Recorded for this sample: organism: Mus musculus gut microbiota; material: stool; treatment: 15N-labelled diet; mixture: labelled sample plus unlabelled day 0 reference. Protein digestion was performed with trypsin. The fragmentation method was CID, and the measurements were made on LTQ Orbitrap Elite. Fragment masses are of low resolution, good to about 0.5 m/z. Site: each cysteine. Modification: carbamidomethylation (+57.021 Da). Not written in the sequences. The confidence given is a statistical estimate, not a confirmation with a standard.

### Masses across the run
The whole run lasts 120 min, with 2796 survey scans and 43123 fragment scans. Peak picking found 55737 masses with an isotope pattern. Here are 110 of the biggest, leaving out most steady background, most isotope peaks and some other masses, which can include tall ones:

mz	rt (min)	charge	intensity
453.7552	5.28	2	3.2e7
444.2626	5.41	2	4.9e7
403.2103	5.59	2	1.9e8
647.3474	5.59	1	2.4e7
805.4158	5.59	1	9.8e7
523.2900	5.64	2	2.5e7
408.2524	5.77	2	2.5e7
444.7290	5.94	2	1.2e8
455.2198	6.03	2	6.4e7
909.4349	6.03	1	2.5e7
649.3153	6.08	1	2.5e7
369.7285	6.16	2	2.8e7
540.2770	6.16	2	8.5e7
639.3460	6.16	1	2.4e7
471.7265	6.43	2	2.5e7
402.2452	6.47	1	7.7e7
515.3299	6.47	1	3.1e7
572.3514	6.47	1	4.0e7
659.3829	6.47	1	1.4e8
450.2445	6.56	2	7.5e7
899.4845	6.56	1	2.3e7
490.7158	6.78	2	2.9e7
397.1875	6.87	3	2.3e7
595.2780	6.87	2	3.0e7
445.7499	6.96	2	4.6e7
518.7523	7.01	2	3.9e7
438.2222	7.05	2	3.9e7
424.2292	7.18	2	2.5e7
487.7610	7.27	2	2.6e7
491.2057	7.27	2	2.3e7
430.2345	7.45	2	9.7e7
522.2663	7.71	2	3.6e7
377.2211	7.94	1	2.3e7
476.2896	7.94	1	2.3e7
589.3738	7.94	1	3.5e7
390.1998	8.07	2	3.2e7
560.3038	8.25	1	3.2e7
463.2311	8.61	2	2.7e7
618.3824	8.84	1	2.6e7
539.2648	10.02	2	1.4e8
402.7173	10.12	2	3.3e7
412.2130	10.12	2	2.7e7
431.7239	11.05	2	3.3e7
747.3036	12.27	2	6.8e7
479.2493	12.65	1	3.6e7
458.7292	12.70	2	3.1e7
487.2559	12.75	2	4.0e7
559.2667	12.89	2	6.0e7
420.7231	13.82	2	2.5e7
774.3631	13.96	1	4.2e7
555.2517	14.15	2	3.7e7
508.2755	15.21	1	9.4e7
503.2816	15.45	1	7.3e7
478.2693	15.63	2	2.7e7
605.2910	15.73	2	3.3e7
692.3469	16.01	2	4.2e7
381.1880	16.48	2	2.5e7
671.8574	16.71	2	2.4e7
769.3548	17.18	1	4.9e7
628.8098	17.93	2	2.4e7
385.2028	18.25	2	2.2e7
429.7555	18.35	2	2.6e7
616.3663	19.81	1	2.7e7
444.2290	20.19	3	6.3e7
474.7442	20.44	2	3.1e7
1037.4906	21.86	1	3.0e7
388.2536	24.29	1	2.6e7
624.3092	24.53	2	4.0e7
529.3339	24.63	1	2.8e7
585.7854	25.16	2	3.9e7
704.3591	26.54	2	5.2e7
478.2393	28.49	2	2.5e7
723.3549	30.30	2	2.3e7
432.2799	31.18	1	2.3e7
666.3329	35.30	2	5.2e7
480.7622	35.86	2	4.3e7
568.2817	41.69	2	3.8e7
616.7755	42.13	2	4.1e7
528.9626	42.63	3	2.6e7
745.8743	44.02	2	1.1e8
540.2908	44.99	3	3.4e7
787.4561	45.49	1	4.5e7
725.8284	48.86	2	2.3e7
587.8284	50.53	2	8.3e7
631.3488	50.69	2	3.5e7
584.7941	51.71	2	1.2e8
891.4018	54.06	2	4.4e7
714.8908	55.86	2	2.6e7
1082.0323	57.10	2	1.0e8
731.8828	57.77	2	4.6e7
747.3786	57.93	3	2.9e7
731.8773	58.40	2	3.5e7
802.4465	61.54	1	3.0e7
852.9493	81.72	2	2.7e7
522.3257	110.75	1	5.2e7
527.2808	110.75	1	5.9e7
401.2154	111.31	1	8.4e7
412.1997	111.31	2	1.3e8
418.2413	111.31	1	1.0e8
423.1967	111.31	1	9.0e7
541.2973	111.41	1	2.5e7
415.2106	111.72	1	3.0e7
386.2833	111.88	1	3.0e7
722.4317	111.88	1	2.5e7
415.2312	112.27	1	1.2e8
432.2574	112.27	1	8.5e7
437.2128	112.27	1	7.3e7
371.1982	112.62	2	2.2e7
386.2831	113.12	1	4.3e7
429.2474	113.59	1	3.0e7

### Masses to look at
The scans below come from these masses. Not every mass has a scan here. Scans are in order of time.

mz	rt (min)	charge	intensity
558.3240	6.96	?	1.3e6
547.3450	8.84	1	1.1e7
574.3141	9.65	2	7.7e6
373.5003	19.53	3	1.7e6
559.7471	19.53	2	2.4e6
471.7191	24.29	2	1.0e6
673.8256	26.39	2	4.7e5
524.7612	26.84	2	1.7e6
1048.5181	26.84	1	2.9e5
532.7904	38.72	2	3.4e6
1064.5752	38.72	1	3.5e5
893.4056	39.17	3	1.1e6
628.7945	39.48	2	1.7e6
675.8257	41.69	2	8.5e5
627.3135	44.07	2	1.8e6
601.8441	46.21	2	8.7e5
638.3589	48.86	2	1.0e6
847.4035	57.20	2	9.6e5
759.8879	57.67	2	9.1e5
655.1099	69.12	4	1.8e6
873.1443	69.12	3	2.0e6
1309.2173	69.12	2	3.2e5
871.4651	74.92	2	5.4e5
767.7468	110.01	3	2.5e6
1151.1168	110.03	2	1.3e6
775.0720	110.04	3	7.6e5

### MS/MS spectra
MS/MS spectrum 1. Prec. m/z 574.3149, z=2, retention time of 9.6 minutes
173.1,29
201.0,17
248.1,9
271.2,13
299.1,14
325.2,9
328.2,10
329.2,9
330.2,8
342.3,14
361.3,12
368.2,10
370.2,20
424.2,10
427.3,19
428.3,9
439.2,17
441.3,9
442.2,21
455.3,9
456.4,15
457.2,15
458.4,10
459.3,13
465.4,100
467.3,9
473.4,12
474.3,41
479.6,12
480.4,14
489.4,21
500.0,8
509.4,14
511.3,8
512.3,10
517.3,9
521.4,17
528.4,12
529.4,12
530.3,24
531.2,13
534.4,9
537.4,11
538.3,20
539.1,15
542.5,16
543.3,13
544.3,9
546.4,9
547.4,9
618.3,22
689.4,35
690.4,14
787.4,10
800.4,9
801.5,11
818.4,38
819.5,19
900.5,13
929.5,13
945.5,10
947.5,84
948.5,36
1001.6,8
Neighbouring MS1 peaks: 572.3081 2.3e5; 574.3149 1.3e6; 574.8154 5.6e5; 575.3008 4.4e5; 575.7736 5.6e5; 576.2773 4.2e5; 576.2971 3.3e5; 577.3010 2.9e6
Peptide candidates:
1. SIEEAEKITK (confidence 50%)
2. SLEEAEKITK (confidence 50%)
These differ only by I and L, which have the same mass.
Ions assigned, assuming the first: a(2) (173.1); b(2) (201.0); y(2) (248.1); b(3) (330.2); y(3) (361.3); b(4) (459.3); y(8)-18^2+ (465.4); y(8)^2+ (474.3); y(4) (489.4); b(5)-18 (512.3); y(5) (618.3); y(6) (689.4); y(6) isotope (690.4); b(7) (787.4); y(7)-18 (800.4); y(7) (818.4); y(7) isotope (819.5); b(8) (900.5); y(8) (947.5); y(8) isotope (948.5); b(9) (1001.6)

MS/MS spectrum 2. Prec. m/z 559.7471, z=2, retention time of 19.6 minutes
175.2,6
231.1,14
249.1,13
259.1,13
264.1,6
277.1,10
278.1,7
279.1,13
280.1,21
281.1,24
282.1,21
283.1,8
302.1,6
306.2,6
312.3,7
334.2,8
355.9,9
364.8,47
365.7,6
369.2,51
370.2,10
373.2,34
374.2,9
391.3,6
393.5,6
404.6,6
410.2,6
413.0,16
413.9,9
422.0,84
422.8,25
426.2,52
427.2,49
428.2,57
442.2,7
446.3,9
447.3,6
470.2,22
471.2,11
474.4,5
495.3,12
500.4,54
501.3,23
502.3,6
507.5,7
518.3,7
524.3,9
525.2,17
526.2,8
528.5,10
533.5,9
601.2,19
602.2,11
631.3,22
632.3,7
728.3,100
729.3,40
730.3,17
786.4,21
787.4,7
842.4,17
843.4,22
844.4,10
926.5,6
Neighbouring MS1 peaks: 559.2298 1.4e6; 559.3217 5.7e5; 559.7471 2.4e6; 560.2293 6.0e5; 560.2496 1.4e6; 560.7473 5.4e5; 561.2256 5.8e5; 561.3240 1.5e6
Peptide candidates:
1. EFNPMMGHR (confidence 99%)
Ions assigned: y(1) (175.2); a(2) (249.1); b(2)-18 (259.1); b(2) (277.1); y(2) (312.3); y(6)^2+ (364.8); y(3) (369.2); y(3) isotope (370.2); b(3)-18 (373.2); b(3) (391.3); y(7)^2+ (422.0); b(4)-18 (470.2); y(8)^2+ (495.3); y(4) (500.4); y(4) isotope (501.3); b(5)-18 (601.2); y(5) (631.3); y(5) isotope (632.3); y(6) (728.3); y(6) isotope (729.3); y(7) (842.4); b(8)-18 (926.5)

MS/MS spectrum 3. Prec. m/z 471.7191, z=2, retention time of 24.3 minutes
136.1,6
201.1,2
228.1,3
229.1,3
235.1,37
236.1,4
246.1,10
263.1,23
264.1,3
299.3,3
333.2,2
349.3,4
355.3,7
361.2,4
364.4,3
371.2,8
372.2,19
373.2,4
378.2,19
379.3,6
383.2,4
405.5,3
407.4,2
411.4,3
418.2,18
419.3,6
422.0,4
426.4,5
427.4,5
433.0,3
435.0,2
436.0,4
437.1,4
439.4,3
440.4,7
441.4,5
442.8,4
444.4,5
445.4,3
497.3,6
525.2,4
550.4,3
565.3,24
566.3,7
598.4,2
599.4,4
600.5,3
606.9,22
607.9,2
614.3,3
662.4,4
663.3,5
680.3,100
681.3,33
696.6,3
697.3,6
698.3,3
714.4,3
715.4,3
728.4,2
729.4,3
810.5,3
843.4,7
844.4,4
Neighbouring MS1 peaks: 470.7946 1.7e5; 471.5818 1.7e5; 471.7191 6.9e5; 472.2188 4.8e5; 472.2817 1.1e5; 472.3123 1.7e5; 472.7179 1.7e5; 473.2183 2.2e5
Peptide candidates:
1. VYDFGDAR (confidence 99%)
Ions assigned: Y immonium (136.1); y(2)-18 (228.1); a(2) (235.1); y(2) (246.1); b(2) (263.1); y(3) (361.2); b(3) (378.2); b(3) isotope (379.3); y(4) (418.2); y(4) isotope (419.3); a(4) (497.3); b(4) (525.2); y(5) (565.3); y(5) isotope (566.3); y(6)-18 (662.4); y(6) (680.3); y(6) isotope (681.3); b(6) (697.3); b(6) isotope (698.3); y(7) (843.4); y(7) isotope (844.4)

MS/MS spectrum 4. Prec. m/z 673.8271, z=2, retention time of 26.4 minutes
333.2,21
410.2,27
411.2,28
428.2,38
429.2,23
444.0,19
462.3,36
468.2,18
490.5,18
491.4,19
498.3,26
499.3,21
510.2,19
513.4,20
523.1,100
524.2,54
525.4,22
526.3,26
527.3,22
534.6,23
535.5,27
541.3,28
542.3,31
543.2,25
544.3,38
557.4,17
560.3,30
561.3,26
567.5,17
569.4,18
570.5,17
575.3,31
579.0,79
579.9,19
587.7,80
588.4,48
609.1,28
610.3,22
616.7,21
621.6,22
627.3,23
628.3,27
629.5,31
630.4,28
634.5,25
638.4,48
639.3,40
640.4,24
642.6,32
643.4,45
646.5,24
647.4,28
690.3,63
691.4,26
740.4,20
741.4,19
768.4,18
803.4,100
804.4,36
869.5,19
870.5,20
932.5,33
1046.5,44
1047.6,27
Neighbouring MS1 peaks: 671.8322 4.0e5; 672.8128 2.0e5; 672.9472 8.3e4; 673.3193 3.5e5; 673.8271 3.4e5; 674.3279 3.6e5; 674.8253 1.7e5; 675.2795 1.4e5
Peptide candidates:
1. ATQNELDIEDAK (confidence 50%)
2. ATQNELDLEDAK (confidence 50%)
These differ only by I and L, which have the same mass.
Ions assigned, assuming the first: y(3) (333.2); y(4) (462.3); b(5)-18 (526.3); b(5) (544.3); y(5) (575.3); y(11)^2+ (638.4); y(6) (690.3); y(6) isotope (691.4); y(7) (803.4); y(7) isotope (804.4); y(8) (932.5); y(9) (1046.5); y(9) isotope (1047.6)

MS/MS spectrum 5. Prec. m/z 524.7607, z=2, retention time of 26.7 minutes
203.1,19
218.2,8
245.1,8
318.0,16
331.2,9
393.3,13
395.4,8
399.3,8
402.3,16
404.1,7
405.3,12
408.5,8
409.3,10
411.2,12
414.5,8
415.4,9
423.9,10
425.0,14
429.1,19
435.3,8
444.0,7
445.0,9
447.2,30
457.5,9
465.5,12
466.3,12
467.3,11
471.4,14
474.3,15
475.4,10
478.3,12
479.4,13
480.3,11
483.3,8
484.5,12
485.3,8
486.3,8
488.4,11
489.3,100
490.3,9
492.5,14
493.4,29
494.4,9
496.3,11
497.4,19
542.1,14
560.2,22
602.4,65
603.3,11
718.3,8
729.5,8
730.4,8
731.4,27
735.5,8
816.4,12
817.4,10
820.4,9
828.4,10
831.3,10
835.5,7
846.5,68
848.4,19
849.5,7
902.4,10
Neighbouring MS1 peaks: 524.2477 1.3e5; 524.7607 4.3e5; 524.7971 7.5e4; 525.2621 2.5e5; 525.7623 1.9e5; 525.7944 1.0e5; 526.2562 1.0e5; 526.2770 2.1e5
Peptide candidates:
1. SDDEISALAK (confidence 99%)
Ions assigned: b(2) (203.1); y(2) (218.2); b(3) (318.0); y(3) (331.2); y(4) (402.3); y(8)^2+ (423.9); b(4)-18 (429.1); b(4) (447.2); y(5) (489.3); y(5) isotope (490.3); b(5) (560.2); y(6) (602.4); y(6) isotope (603.3); b(7) (718.3); y(7) (731.4); y(8)-18 (828.4); b(8) (831.3); y(8) (846.5); b(9) (902.4)

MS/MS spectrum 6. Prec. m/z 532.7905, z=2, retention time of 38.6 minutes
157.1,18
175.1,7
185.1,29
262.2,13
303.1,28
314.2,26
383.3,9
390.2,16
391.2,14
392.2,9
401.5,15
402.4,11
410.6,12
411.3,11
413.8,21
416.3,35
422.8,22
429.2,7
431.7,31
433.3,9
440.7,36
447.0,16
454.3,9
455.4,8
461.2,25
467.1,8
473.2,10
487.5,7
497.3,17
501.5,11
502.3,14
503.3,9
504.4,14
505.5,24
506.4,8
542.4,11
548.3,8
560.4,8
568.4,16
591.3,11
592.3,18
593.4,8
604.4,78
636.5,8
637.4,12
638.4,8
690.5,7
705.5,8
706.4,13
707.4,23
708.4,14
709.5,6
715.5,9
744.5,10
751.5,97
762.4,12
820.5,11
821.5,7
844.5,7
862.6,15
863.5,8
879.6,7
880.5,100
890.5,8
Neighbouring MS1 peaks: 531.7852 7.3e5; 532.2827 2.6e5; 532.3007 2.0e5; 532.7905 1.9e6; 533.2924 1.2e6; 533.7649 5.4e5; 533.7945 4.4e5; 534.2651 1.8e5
Peptide candidates:
1. AIEFSTLQR (confidence 98%)
Ions assigned: a(2) or y(1)-18 (157.1); y(1) (175.1); b(2) (185.1); y(2) or y(5)^2+ (303.1); b(3) (314.2); y(3) (416.3); y(7)-18^2+ (431.7); a(4) (433.3); y(7)^2+ (440.7); b(4) (461.2); y(8)^2+ (497.3); b(5) (548.3); y(5) (604.4); b(7)-18 (744.5); y(6) (751.5); b(7) (762.4); y(7) (880.5); b(8) (890.5)

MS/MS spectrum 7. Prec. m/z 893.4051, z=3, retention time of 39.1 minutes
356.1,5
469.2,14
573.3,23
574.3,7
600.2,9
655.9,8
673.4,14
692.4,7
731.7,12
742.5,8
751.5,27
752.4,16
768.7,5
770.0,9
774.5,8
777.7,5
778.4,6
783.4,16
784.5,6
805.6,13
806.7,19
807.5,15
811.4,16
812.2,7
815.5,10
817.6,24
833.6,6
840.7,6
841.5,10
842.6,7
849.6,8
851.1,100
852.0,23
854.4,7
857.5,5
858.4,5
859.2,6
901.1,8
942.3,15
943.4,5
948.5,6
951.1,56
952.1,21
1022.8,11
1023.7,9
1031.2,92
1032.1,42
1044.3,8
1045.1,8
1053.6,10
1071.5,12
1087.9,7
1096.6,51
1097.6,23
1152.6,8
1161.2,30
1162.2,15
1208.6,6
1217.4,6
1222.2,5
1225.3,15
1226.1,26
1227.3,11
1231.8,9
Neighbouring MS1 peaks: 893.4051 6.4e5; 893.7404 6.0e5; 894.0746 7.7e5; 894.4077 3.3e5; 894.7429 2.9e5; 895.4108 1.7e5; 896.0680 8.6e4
Peptide candidates:
1. EVEEMCTVAQGVHHGCAPIPEEAK (confidence 99%)
Ions assigned: b(4)-18 (469.2); y(5) (573.3); y(5) isotope (574.3); b(5)-18 (600.2); y(12)^2+ (673.4); y(20)^3+ (731.7); y(14)-18^2+ (742.5); y(14)^2+ (751.5); y(21)^3+ (774.5); y(7) (783.4); y(7) isotope (784.5); y(15)^2+ (815.5); y(22)^3+ (817.6); y(16)^2+ (851.1); y(8) (854.4); b(17)^2+ (948.5); y(18)^2+ (951.1); y(19)^2+ (1031.2); b(19)^2+ (1053.6); y(10) (1071.5); y(20)^2+ (1096.6); y(21)^2+ (1161.2); y(11) (1208.6); y(22)^2+ (1225.3)

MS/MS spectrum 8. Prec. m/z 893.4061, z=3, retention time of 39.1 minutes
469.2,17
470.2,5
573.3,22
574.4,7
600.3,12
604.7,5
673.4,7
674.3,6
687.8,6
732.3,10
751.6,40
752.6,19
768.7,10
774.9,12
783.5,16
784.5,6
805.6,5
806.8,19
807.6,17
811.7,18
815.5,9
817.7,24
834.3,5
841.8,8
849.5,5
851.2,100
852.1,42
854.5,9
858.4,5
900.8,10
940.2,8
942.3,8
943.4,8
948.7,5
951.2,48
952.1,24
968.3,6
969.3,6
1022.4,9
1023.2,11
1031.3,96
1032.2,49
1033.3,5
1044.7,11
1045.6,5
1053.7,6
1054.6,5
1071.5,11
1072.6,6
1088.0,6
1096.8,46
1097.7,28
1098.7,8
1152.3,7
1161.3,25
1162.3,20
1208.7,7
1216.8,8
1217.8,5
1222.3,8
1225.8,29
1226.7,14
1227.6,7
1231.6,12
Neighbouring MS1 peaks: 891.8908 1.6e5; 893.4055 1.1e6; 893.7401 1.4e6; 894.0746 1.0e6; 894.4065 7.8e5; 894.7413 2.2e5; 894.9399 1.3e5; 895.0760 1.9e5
The same precursor as scan 7 and at about the same time. Shared peaks include that scan's y(15)^2+, y(16)^2+, y(18)^2+, y(19)^2+, y(20)^2+, y(21)^2+, y(22)^2+ and y(22)^3+.
Peptide candidates:
1. EVEEMCTVAQGVHHGCAPIPEEAK (confidence 99%)
Ions assigned: b(4)-18 (469.2); b(4)-18 isotope (470.2); y(5) (573.3); y(5) isotope (574.4); b(5)-18 (600.3); y(12)^2+ (673.4); y(14)^2+ (751.6); y(7) (783.5); y(7) isotope (784.5); y(15)^2+ (815.5); y(22)^3+ (817.7); y(16)^2+ (851.2); y(8) (854.5); y(17)^2+ (900.8); y(18)^2+ (951.2); y(19)^2+ (1031.3); y(10) (1071.5); y(10) isotope (1072.6); y(20)^2+ (1096.8); y(21)^2+ (1161.3); y(11) (1208.7); y(22)^2+ (1225.8)

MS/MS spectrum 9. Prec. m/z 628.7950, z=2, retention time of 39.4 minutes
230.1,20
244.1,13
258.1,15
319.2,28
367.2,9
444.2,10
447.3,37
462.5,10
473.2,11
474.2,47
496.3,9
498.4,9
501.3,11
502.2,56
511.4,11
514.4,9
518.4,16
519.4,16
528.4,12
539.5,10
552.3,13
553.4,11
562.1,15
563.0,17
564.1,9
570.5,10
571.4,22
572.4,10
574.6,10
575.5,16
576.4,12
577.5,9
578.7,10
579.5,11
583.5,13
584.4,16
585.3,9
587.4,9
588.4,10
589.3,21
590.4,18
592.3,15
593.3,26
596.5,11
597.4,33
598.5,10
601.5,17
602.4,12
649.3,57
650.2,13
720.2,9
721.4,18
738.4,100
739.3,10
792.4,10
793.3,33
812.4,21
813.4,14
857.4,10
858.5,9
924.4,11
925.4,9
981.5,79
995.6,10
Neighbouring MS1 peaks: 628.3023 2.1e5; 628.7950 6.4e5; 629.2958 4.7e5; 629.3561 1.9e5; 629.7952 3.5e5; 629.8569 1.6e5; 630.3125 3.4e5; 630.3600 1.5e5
Peptide candidates:
1. QFGWQYQSGR (confidence 99%)
Ions assigned: b(2)-18 (258.1); y(3) (319.2); y(4) (447.3); b(4)-18 (501.3); b(4)-17 (502.2); y(5)-18 (592.3); y(6)-17 (721.4); y(6) (738.4); y(6) isotope (739.3); b(6)-18 (792.4); b(6)-17 (793.3); y(7) (924.4); y(8) (981.5)

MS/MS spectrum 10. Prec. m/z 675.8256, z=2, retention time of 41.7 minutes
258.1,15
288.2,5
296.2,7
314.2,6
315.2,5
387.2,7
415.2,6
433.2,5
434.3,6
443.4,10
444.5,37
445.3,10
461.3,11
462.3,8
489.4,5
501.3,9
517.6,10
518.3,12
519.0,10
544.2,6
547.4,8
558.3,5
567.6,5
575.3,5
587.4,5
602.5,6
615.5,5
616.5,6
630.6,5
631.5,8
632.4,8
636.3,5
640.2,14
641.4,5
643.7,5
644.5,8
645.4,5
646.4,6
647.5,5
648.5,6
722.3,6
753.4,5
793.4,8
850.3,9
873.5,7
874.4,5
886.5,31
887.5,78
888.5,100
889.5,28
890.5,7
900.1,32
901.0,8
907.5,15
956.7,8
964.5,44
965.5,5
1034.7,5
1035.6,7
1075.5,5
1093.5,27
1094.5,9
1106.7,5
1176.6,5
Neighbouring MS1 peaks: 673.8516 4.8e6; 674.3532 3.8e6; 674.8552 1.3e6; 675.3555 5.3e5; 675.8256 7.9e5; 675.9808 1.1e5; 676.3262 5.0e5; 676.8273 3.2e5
Peptide candidates:
1. AWEGGGEYNVIR (confidence 99%)
Ions assigned: b(2) (258.1); y(2) (288.2); y(4) (501.3); y(10)^2+ (547.4); b(6) (558.3); y(11)-18^2+ (631.5); y(11)^2+ (640.2); y(5)-18 (646.4); y(6) (793.4); b(8) (850.3); y(8) (907.5); y(9) (964.5); y(9) isotope (965.5); y(10)-18 (1075.5); y(10) (1093.5); y(10) isotope (1094.5); b(11) (1176.6)

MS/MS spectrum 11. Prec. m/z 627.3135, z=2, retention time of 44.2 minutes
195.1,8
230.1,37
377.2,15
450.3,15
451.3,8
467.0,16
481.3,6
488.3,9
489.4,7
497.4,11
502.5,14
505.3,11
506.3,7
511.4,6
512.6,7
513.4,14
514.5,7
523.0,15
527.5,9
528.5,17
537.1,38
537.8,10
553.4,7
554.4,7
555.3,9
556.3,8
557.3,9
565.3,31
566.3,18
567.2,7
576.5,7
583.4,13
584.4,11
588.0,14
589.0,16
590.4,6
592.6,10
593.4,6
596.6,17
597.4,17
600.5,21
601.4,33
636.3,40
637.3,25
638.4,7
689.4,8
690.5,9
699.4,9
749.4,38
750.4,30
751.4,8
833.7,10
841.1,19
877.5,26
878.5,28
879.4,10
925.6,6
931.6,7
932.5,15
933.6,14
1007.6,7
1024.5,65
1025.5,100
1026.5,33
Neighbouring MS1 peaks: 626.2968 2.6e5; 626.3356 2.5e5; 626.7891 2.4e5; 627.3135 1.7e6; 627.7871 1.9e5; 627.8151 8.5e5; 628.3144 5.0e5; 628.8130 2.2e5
Peptide candidates:
1. TQFQLADMATK (confidence 99%)
Ions assigned: b(2) (230.1); b(3) (377.2); y(4) (450.3); b(4)-17 (488.3); b(4) (505.3); y(5) (565.3); a(5) (590.4); y(6) (636.3); b(6) (689.4); y(7) (749.4); y(8) (877.5); y(9)-17 (1007.6); y(9) (1024.5)

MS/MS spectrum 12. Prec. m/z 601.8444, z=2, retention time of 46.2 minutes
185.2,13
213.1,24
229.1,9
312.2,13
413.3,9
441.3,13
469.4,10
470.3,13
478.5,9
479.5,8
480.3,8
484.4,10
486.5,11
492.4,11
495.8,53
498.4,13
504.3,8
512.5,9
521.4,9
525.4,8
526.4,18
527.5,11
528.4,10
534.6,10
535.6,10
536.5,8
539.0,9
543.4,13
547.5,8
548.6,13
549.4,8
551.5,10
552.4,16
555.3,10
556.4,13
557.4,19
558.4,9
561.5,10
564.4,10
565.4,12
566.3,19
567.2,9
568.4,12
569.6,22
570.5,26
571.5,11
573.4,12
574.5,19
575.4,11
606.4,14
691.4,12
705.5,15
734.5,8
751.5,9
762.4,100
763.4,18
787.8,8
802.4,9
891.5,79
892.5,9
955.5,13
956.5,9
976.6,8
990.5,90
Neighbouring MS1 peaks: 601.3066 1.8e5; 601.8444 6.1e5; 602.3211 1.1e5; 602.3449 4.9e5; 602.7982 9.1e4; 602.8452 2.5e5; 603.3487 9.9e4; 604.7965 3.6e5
Peptide candidates:
1. VLVEGVNMITK (confidence 99%)
Ions assigned: a(2) (185.2); b(2) (213.1); b(3) (312.2); a(4) (413.3); b(4) (441.3); y(4) (492.4); y(9)^2+ (495.8); y(10)^2+ (552.4); y(5) (606.4); y(6) (705.5); y(7) (762.4); y(7) isotope (763.4); y(8) (891.5); y(8) isotope (892.5); b(9) (955.5); b(9) isotope (956.5); y(9) (990.5)

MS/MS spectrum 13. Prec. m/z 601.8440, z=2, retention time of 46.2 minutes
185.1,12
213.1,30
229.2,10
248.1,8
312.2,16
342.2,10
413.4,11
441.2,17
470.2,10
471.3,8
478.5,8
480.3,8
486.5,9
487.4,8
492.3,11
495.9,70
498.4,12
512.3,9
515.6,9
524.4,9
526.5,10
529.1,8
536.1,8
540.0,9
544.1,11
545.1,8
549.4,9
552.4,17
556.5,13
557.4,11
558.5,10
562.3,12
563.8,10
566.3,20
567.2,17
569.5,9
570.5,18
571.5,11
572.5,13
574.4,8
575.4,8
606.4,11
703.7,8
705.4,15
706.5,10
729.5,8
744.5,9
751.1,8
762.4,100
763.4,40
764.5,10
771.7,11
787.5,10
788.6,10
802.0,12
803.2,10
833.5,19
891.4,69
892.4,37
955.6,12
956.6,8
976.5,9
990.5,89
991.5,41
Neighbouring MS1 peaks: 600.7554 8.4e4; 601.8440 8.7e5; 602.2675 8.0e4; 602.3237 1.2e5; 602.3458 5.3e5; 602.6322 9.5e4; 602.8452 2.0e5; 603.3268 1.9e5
The same precursor as scan 12 and at about the same time. The peaks in common include that scan's y(4), y(5), y(6), y(7), y(8), y(9), y(9)^2+ and y(10)^2+.
Peptide candidates:
1. VLVEGVNMITK (confidence 99%)
Ions assigned: a(2) (185.1); b(2) (213.1); y(2) (248.1); b(3) (312.2); b(4) (441.2); b(5)-18 (480.3); y(4) (492.3); y(9)^2+ (495.9); b(5) (498.4); y(10)^2+ (552.4); y(5) (606.4); y(6) (705.4); y(7) (762.4); y(7) isotope (763.4); y(8) (891.4); y(8) isotope (892.4); b(9) (955.6); b(9) isotope (956.6); y(9) (990.5); y(9) isotope (991.5)

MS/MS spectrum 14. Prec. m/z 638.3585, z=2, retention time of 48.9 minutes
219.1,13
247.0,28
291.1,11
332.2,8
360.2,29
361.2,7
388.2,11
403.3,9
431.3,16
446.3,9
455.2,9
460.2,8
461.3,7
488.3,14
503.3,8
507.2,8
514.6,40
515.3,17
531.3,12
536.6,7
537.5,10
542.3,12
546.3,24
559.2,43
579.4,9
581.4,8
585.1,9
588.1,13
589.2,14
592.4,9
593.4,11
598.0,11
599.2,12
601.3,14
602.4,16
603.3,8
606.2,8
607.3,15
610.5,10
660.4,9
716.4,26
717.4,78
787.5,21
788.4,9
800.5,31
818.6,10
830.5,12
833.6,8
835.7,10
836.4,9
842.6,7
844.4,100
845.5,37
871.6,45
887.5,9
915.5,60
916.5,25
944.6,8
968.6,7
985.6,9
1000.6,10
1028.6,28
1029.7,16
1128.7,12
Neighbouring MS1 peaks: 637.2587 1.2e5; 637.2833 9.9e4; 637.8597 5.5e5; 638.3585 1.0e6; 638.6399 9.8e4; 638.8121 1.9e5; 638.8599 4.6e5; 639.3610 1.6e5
Peptide candidates:
1. VFLAGADNVLQK selected as M+1 (confidence 99%)
Ions assigned: a(2) (219.1); b(2) (247.0); a(3) (332.2); b(3) (360.2); b(3) isotope (361.2); y(3) (388.2); a(4) (403.3); b(4) (431.3); a(5) (460.2); b(5) (488.3); y(10)^2+ (514.6); a(6) (531.3); b(6) (559.2); y(5) (601.3); y(6) (716.4); y(7) (787.5); y(8) (844.4); y(8) isotope (845.5); b(9) (887.5); y(9) (915.5); y(9) isotope (916.5); b(10) (1000.6); y(10) (1028.6); y(10) isotope (1029.7); b(11) (1128.7)

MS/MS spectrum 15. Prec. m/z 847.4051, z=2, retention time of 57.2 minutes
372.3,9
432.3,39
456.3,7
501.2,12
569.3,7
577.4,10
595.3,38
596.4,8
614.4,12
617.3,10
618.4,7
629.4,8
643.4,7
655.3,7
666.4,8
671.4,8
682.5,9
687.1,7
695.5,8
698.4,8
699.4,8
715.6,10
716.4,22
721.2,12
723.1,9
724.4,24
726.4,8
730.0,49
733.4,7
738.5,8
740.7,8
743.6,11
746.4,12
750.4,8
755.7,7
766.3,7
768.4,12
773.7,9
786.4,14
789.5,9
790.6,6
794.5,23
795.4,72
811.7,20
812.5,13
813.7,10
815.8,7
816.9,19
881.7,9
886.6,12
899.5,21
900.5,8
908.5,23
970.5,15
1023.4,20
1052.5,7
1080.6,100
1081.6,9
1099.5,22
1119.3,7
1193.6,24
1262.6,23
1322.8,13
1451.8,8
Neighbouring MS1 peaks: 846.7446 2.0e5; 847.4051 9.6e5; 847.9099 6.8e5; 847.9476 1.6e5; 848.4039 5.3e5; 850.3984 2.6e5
Peptide candidates:
1. IEEELGDIAEYPGMK (confidence 99%)
Ions assigned: b(3) (372.3); y(4) (432.3); b(4) (501.2); y(5)-18 (577.4); y(5) (595.3); b(5) (614.4); a(6) (643.4); b(6) (671.4); y(6) (724.4); y(13)^2+ (726.4); b(7)-18 (768.4); b(7) (786.4); y(7) (795.4); b(8) (899.5); b(8) isotope (900.5); y(8) (908.5); b(9) (970.5); y(9) (1023.4); y(10) (1080.6); y(10) isotope (1081.6); b(10) (1099.5); y(11) (1193.6); b(11) (1262.6); y(13) (1451.8)

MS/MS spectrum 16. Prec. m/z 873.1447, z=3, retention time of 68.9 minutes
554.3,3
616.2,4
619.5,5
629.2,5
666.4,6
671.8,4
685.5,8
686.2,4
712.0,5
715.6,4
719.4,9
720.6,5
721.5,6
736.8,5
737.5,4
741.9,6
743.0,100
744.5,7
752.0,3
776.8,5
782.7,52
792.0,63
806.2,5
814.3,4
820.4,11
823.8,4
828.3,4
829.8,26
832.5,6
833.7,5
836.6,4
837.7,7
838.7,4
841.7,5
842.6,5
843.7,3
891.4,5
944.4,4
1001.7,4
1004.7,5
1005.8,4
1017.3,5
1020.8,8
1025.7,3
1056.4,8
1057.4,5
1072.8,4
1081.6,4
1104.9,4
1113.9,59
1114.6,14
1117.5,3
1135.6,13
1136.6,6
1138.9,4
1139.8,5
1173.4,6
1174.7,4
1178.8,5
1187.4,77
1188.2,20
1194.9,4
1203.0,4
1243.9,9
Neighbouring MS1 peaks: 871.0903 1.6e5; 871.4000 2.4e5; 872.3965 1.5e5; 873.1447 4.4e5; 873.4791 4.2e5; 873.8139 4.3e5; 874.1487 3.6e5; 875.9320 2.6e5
Peptide candidates:
1. IVQFQSKPNTILLPHHADADFLL (confidence 99%)
Ions assigned: b(20)^3+ (743.0); b(21)^3+ (792.0); b(22)^3+ or y(22)-18^3+ (829.8); b(20)^2+ (1113.9); y(10) (1135.6); y(10) isotope (1136.6); b(21)^2+ (1187.4); b(22)^2+ or y(22)-18^2+ (1243.9)

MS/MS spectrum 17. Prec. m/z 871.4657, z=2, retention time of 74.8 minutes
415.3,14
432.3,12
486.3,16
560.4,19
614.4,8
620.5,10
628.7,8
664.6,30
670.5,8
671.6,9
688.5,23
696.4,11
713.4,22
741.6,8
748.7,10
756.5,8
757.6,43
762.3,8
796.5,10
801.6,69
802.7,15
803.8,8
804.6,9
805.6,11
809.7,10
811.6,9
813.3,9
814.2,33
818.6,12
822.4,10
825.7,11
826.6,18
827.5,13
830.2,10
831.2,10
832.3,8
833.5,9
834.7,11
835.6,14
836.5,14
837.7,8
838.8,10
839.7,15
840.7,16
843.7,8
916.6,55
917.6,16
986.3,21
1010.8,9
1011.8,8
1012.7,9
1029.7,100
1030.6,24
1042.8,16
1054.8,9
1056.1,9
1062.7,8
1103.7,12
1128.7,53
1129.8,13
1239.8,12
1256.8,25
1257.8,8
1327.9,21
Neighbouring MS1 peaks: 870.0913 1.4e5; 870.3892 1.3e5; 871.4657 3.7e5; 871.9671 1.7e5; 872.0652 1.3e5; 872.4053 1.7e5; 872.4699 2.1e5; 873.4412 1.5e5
Peptide candidates:
1. DLWAQVLDLQKQER (confidence 99%)
Ions assigned: b(3) (415.3); y(3) (432.3); b(4) (486.3); y(4) (560.4); b(5) (614.4); y(11)^2+ (664.6); y(5) (688.5); b(6)-17 (696.4); b(6) (713.4); y(12)^2+ (757.6); y(6) (801.6); y(6) isotope (802.7); y(13)^2+ (814.2); b(7) (826.6); y(7) (916.6); y(7) isotope (917.6); y(8) (1029.7); y(8) isotope (1030.6); b(9) (1054.8); y(9) (1128.7); y(9) isotope (1129.8); y(10) (1256.8); y(10) isotope (1257.8); y(11) (1327.9)

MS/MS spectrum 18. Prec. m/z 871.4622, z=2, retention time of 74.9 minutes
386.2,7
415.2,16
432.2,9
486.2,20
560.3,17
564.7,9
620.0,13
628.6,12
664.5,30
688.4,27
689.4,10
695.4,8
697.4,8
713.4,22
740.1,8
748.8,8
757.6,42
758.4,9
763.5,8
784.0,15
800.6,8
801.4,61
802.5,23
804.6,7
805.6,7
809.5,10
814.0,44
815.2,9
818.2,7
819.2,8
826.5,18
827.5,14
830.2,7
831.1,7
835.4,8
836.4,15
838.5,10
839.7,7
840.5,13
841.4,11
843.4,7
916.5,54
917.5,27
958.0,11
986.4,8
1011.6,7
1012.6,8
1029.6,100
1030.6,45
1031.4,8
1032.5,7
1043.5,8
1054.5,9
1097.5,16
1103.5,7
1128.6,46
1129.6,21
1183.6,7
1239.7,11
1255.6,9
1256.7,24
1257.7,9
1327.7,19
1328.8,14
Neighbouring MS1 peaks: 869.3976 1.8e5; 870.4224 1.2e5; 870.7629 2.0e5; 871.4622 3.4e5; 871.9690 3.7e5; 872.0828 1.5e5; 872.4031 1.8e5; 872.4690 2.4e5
The same precursor as scan 17 and at about the same time. Recurring here: that scan's y(7), y(8), y(9), y(10), y(11), y(11)^2+, y(12)^2+ and y(13)^2+.
Peptide candidates:
1. DLWAQVLDLQKQER (confidence 99%)
Ions assigned: b(3) (415.2); y(3) (432.2); b(4) (486.2); y(4) (560.3); y(11)^2+ (664.5); y(5) (688.4); y(5) isotope (689.4); b(6)-18 (695.4); b(6) (713.4); y(12)^2+ (757.6); y(6) (801.4); y(6) isotope (802.5); b(7)-17 (809.5); y(13)^2+ (814.0); b(7) (826.5); y(7) (916.5); y(7) isotope (917.5); y(8)-18 (1011.6); y(8) (1029.6); y(8) isotope (1030.6); b(9) (1054.5); y(9) (1128.6); y(9) isotope (1129.6); y(10)-17 (1239.7); y(10) (1256.7); y(10) isotope (1257.7); y(11) (1327.7); y(11) isotope (1328.8)

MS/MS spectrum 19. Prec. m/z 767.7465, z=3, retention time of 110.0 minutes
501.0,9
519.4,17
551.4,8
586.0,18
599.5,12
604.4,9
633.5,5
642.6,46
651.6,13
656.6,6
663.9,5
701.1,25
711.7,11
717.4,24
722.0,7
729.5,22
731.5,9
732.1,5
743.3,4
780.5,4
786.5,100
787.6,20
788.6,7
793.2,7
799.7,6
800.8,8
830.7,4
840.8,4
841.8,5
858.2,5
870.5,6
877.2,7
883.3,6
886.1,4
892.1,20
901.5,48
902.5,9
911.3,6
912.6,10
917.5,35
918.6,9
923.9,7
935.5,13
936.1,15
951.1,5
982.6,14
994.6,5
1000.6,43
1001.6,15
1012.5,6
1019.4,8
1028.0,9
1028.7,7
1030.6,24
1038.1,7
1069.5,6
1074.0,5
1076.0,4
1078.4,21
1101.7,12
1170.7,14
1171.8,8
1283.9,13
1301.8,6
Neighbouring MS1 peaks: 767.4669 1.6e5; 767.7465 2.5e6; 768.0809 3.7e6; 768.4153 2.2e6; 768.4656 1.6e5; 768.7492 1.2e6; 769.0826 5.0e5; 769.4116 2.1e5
Peptide candidates:
1. VFEEVIAEIASIVDGPISGEVK (confidence 99%)
Ions assigned: y(10)^2+ (501.0); y(5) (519.4); b(11)-18^2+ (586.0); b(5) (604.4); b(12)-18^2+ (642.6); b(12)^2+ (651.6); b(13)^2+ (701.1); b(6) (717.4); y(7) (729.5); y(8) (786.5); y(8) isotope (787.6); y(16)^2+ (793.2); b(17)^2+ (892.1); y(9) (901.5); y(9) isotope (902.5); b(8) (917.5); b(8) isotope (918.6); b(18)^2+ (935.5); y(10)-18 (982.6); y(10) (1000.6); y(10) isotope (1001.6); y(20)^2+ (1028.0); b(9) (1030.6); b(21)^2+ (1078.4); b(10) or y(21)^2+ (1101.7); b(11)-18 (1170.7); b(11)-18 isotope (1171.8); b(12) (1301.8)

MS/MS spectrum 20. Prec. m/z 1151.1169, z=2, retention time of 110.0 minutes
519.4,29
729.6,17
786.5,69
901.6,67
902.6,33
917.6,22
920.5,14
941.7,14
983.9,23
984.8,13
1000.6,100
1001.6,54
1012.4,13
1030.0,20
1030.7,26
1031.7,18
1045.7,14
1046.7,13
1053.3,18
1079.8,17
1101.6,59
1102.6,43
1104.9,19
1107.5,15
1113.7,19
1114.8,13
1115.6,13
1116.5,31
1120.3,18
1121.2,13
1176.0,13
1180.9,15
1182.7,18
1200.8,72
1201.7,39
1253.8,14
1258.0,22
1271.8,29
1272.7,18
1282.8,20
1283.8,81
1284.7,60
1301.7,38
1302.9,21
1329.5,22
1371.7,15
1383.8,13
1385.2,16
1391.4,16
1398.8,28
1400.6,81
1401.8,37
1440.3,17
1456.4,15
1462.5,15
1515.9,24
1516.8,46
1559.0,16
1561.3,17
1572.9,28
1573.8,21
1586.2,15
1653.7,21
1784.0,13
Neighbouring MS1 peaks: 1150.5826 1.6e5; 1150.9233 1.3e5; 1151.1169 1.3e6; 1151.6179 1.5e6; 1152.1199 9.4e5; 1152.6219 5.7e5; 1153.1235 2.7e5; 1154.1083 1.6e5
Same neutral mass as scan 19, at another charge and at about the same time. Shared peaks include that scan's b(8), b(9), b(12), y(5), y(7), y(8), y(9) and y(10).
Peptide candidates:
1. VFEEVIAEIASIVDGPISGEVK (confidence 90%)
Ions assigned: y(5) (519.4); y(7) (729.6); y(8) (786.5); y(9) (901.6); y(9) isotope (902.6); b(8) (917.6); y(10) (1000.6); y(10) isotope (1001.6); b(9) (1030.7); b(9) isotope (1031.7); b(10) (1101.6); b(10) isotope (1102.6); y(11) (1113.7); y(11) isotope (1114.8); y(12)-18 (1182.7); y(12) (1200.8); y(12) isotope (1201.7); y(13)-18 (1253.8); y(13) (1271.8); y(13) isotope (1272.7); b(12)-18 (1283.8); b(12)-18 isotope (1284.7); b(12) (1301.7); b(14) (1515.9); b(15) (1572.9); b(15) isotope (1573.8)

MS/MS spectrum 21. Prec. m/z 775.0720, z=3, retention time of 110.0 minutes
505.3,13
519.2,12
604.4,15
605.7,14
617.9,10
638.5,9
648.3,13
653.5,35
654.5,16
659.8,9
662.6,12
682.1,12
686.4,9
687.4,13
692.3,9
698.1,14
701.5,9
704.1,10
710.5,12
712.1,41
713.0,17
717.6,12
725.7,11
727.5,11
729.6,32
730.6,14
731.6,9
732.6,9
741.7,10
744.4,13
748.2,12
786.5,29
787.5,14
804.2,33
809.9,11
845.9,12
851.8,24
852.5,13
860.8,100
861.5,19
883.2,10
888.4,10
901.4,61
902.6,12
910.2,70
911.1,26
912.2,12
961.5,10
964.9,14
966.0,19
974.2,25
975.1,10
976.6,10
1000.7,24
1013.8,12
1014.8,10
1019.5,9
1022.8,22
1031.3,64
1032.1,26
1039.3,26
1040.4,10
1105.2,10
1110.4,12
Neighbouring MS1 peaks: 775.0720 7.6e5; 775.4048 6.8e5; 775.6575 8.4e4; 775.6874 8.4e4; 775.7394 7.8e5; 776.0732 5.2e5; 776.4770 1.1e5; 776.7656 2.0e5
Peptide candidates:
1. VFEEVIAEIASIVDGPISGEVK, carrying a sodium ion in place of a proton (+21.982 Da) at an undetermined site (confidence 40%)
Ions assigned: b(4) (505.3); y(5) (519.2); b(5) (604.4); b(12)-18^2+ (653.5); b(12)^2+ (662.6); b(13)^2+ (712.1); y(7) (729.6); y(7) isotope (730.6); y(8) (786.5); y(8) isotope (787.5); y(16)^2+ (804.2); y(17)^2+ (860.8); y(9) (901.4); y(9) isotope (902.6); y(18)^2+ (910.2); y(10) (1000.7); y(20)^2+ (1039.3)

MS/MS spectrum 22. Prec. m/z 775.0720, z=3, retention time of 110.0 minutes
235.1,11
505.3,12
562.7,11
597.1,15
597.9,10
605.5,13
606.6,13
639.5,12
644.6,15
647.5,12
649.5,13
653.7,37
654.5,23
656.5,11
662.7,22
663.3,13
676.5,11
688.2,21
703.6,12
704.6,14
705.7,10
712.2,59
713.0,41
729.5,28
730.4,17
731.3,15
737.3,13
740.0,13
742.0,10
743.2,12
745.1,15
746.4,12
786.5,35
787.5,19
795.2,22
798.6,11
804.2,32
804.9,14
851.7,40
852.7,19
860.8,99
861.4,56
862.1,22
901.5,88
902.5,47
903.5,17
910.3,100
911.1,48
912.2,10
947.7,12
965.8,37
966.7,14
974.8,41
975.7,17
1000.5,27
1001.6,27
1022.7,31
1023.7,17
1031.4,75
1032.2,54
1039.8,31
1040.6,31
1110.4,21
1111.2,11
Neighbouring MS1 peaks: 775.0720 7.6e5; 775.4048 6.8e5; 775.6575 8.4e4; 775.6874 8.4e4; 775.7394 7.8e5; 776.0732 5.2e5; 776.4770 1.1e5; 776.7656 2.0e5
Peptide candidates: unassigned

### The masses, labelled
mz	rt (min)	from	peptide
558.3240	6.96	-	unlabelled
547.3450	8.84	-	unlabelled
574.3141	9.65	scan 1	SIEEAEKITK (I or L uncertain)
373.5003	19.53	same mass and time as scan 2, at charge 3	EFNPMMGHR
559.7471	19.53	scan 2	EFNPMMGHR
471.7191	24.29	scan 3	VYDFGDAR
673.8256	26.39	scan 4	ATQNELDIEDAK (I or L uncertain)
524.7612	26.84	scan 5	SDDEISALAK
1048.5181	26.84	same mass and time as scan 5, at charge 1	SDDEISALAK
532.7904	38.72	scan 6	AIEFSTLQR
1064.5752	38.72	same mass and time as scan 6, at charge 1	AIEFSTLQR
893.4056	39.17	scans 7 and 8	EVEEMCTVAQGVHHGCAPIPEEAK
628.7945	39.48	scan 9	QFGWQYQSGR
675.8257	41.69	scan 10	AWEGGGEYNVIR
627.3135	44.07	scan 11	TQFQLADMATK
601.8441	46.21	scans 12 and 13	VLVEGVNMITK
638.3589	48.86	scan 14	VFLAGADNVLQK selected as M+1
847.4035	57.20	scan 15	IEEELGDIAEYPGMK
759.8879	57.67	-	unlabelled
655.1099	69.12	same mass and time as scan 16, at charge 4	IVQFQSKPNTILLPHHADADFLL
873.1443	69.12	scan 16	IVQFQSKPNTILLPHHADADFLL
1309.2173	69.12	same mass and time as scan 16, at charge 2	IVQFQSKPNTILLPHHADADFLL
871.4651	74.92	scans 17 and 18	DLWAQVLDLQKQER
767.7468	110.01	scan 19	VFEEVIAEIASIVDGPISGEVK
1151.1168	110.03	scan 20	VFEEVIAEIASIVDGPISGEVK
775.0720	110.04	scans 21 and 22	VFEEVIAEIASIVDGPISGEVK, carrying a sodium ion in place of a proton (+21.982 Da) at an undetermined site (only a guess)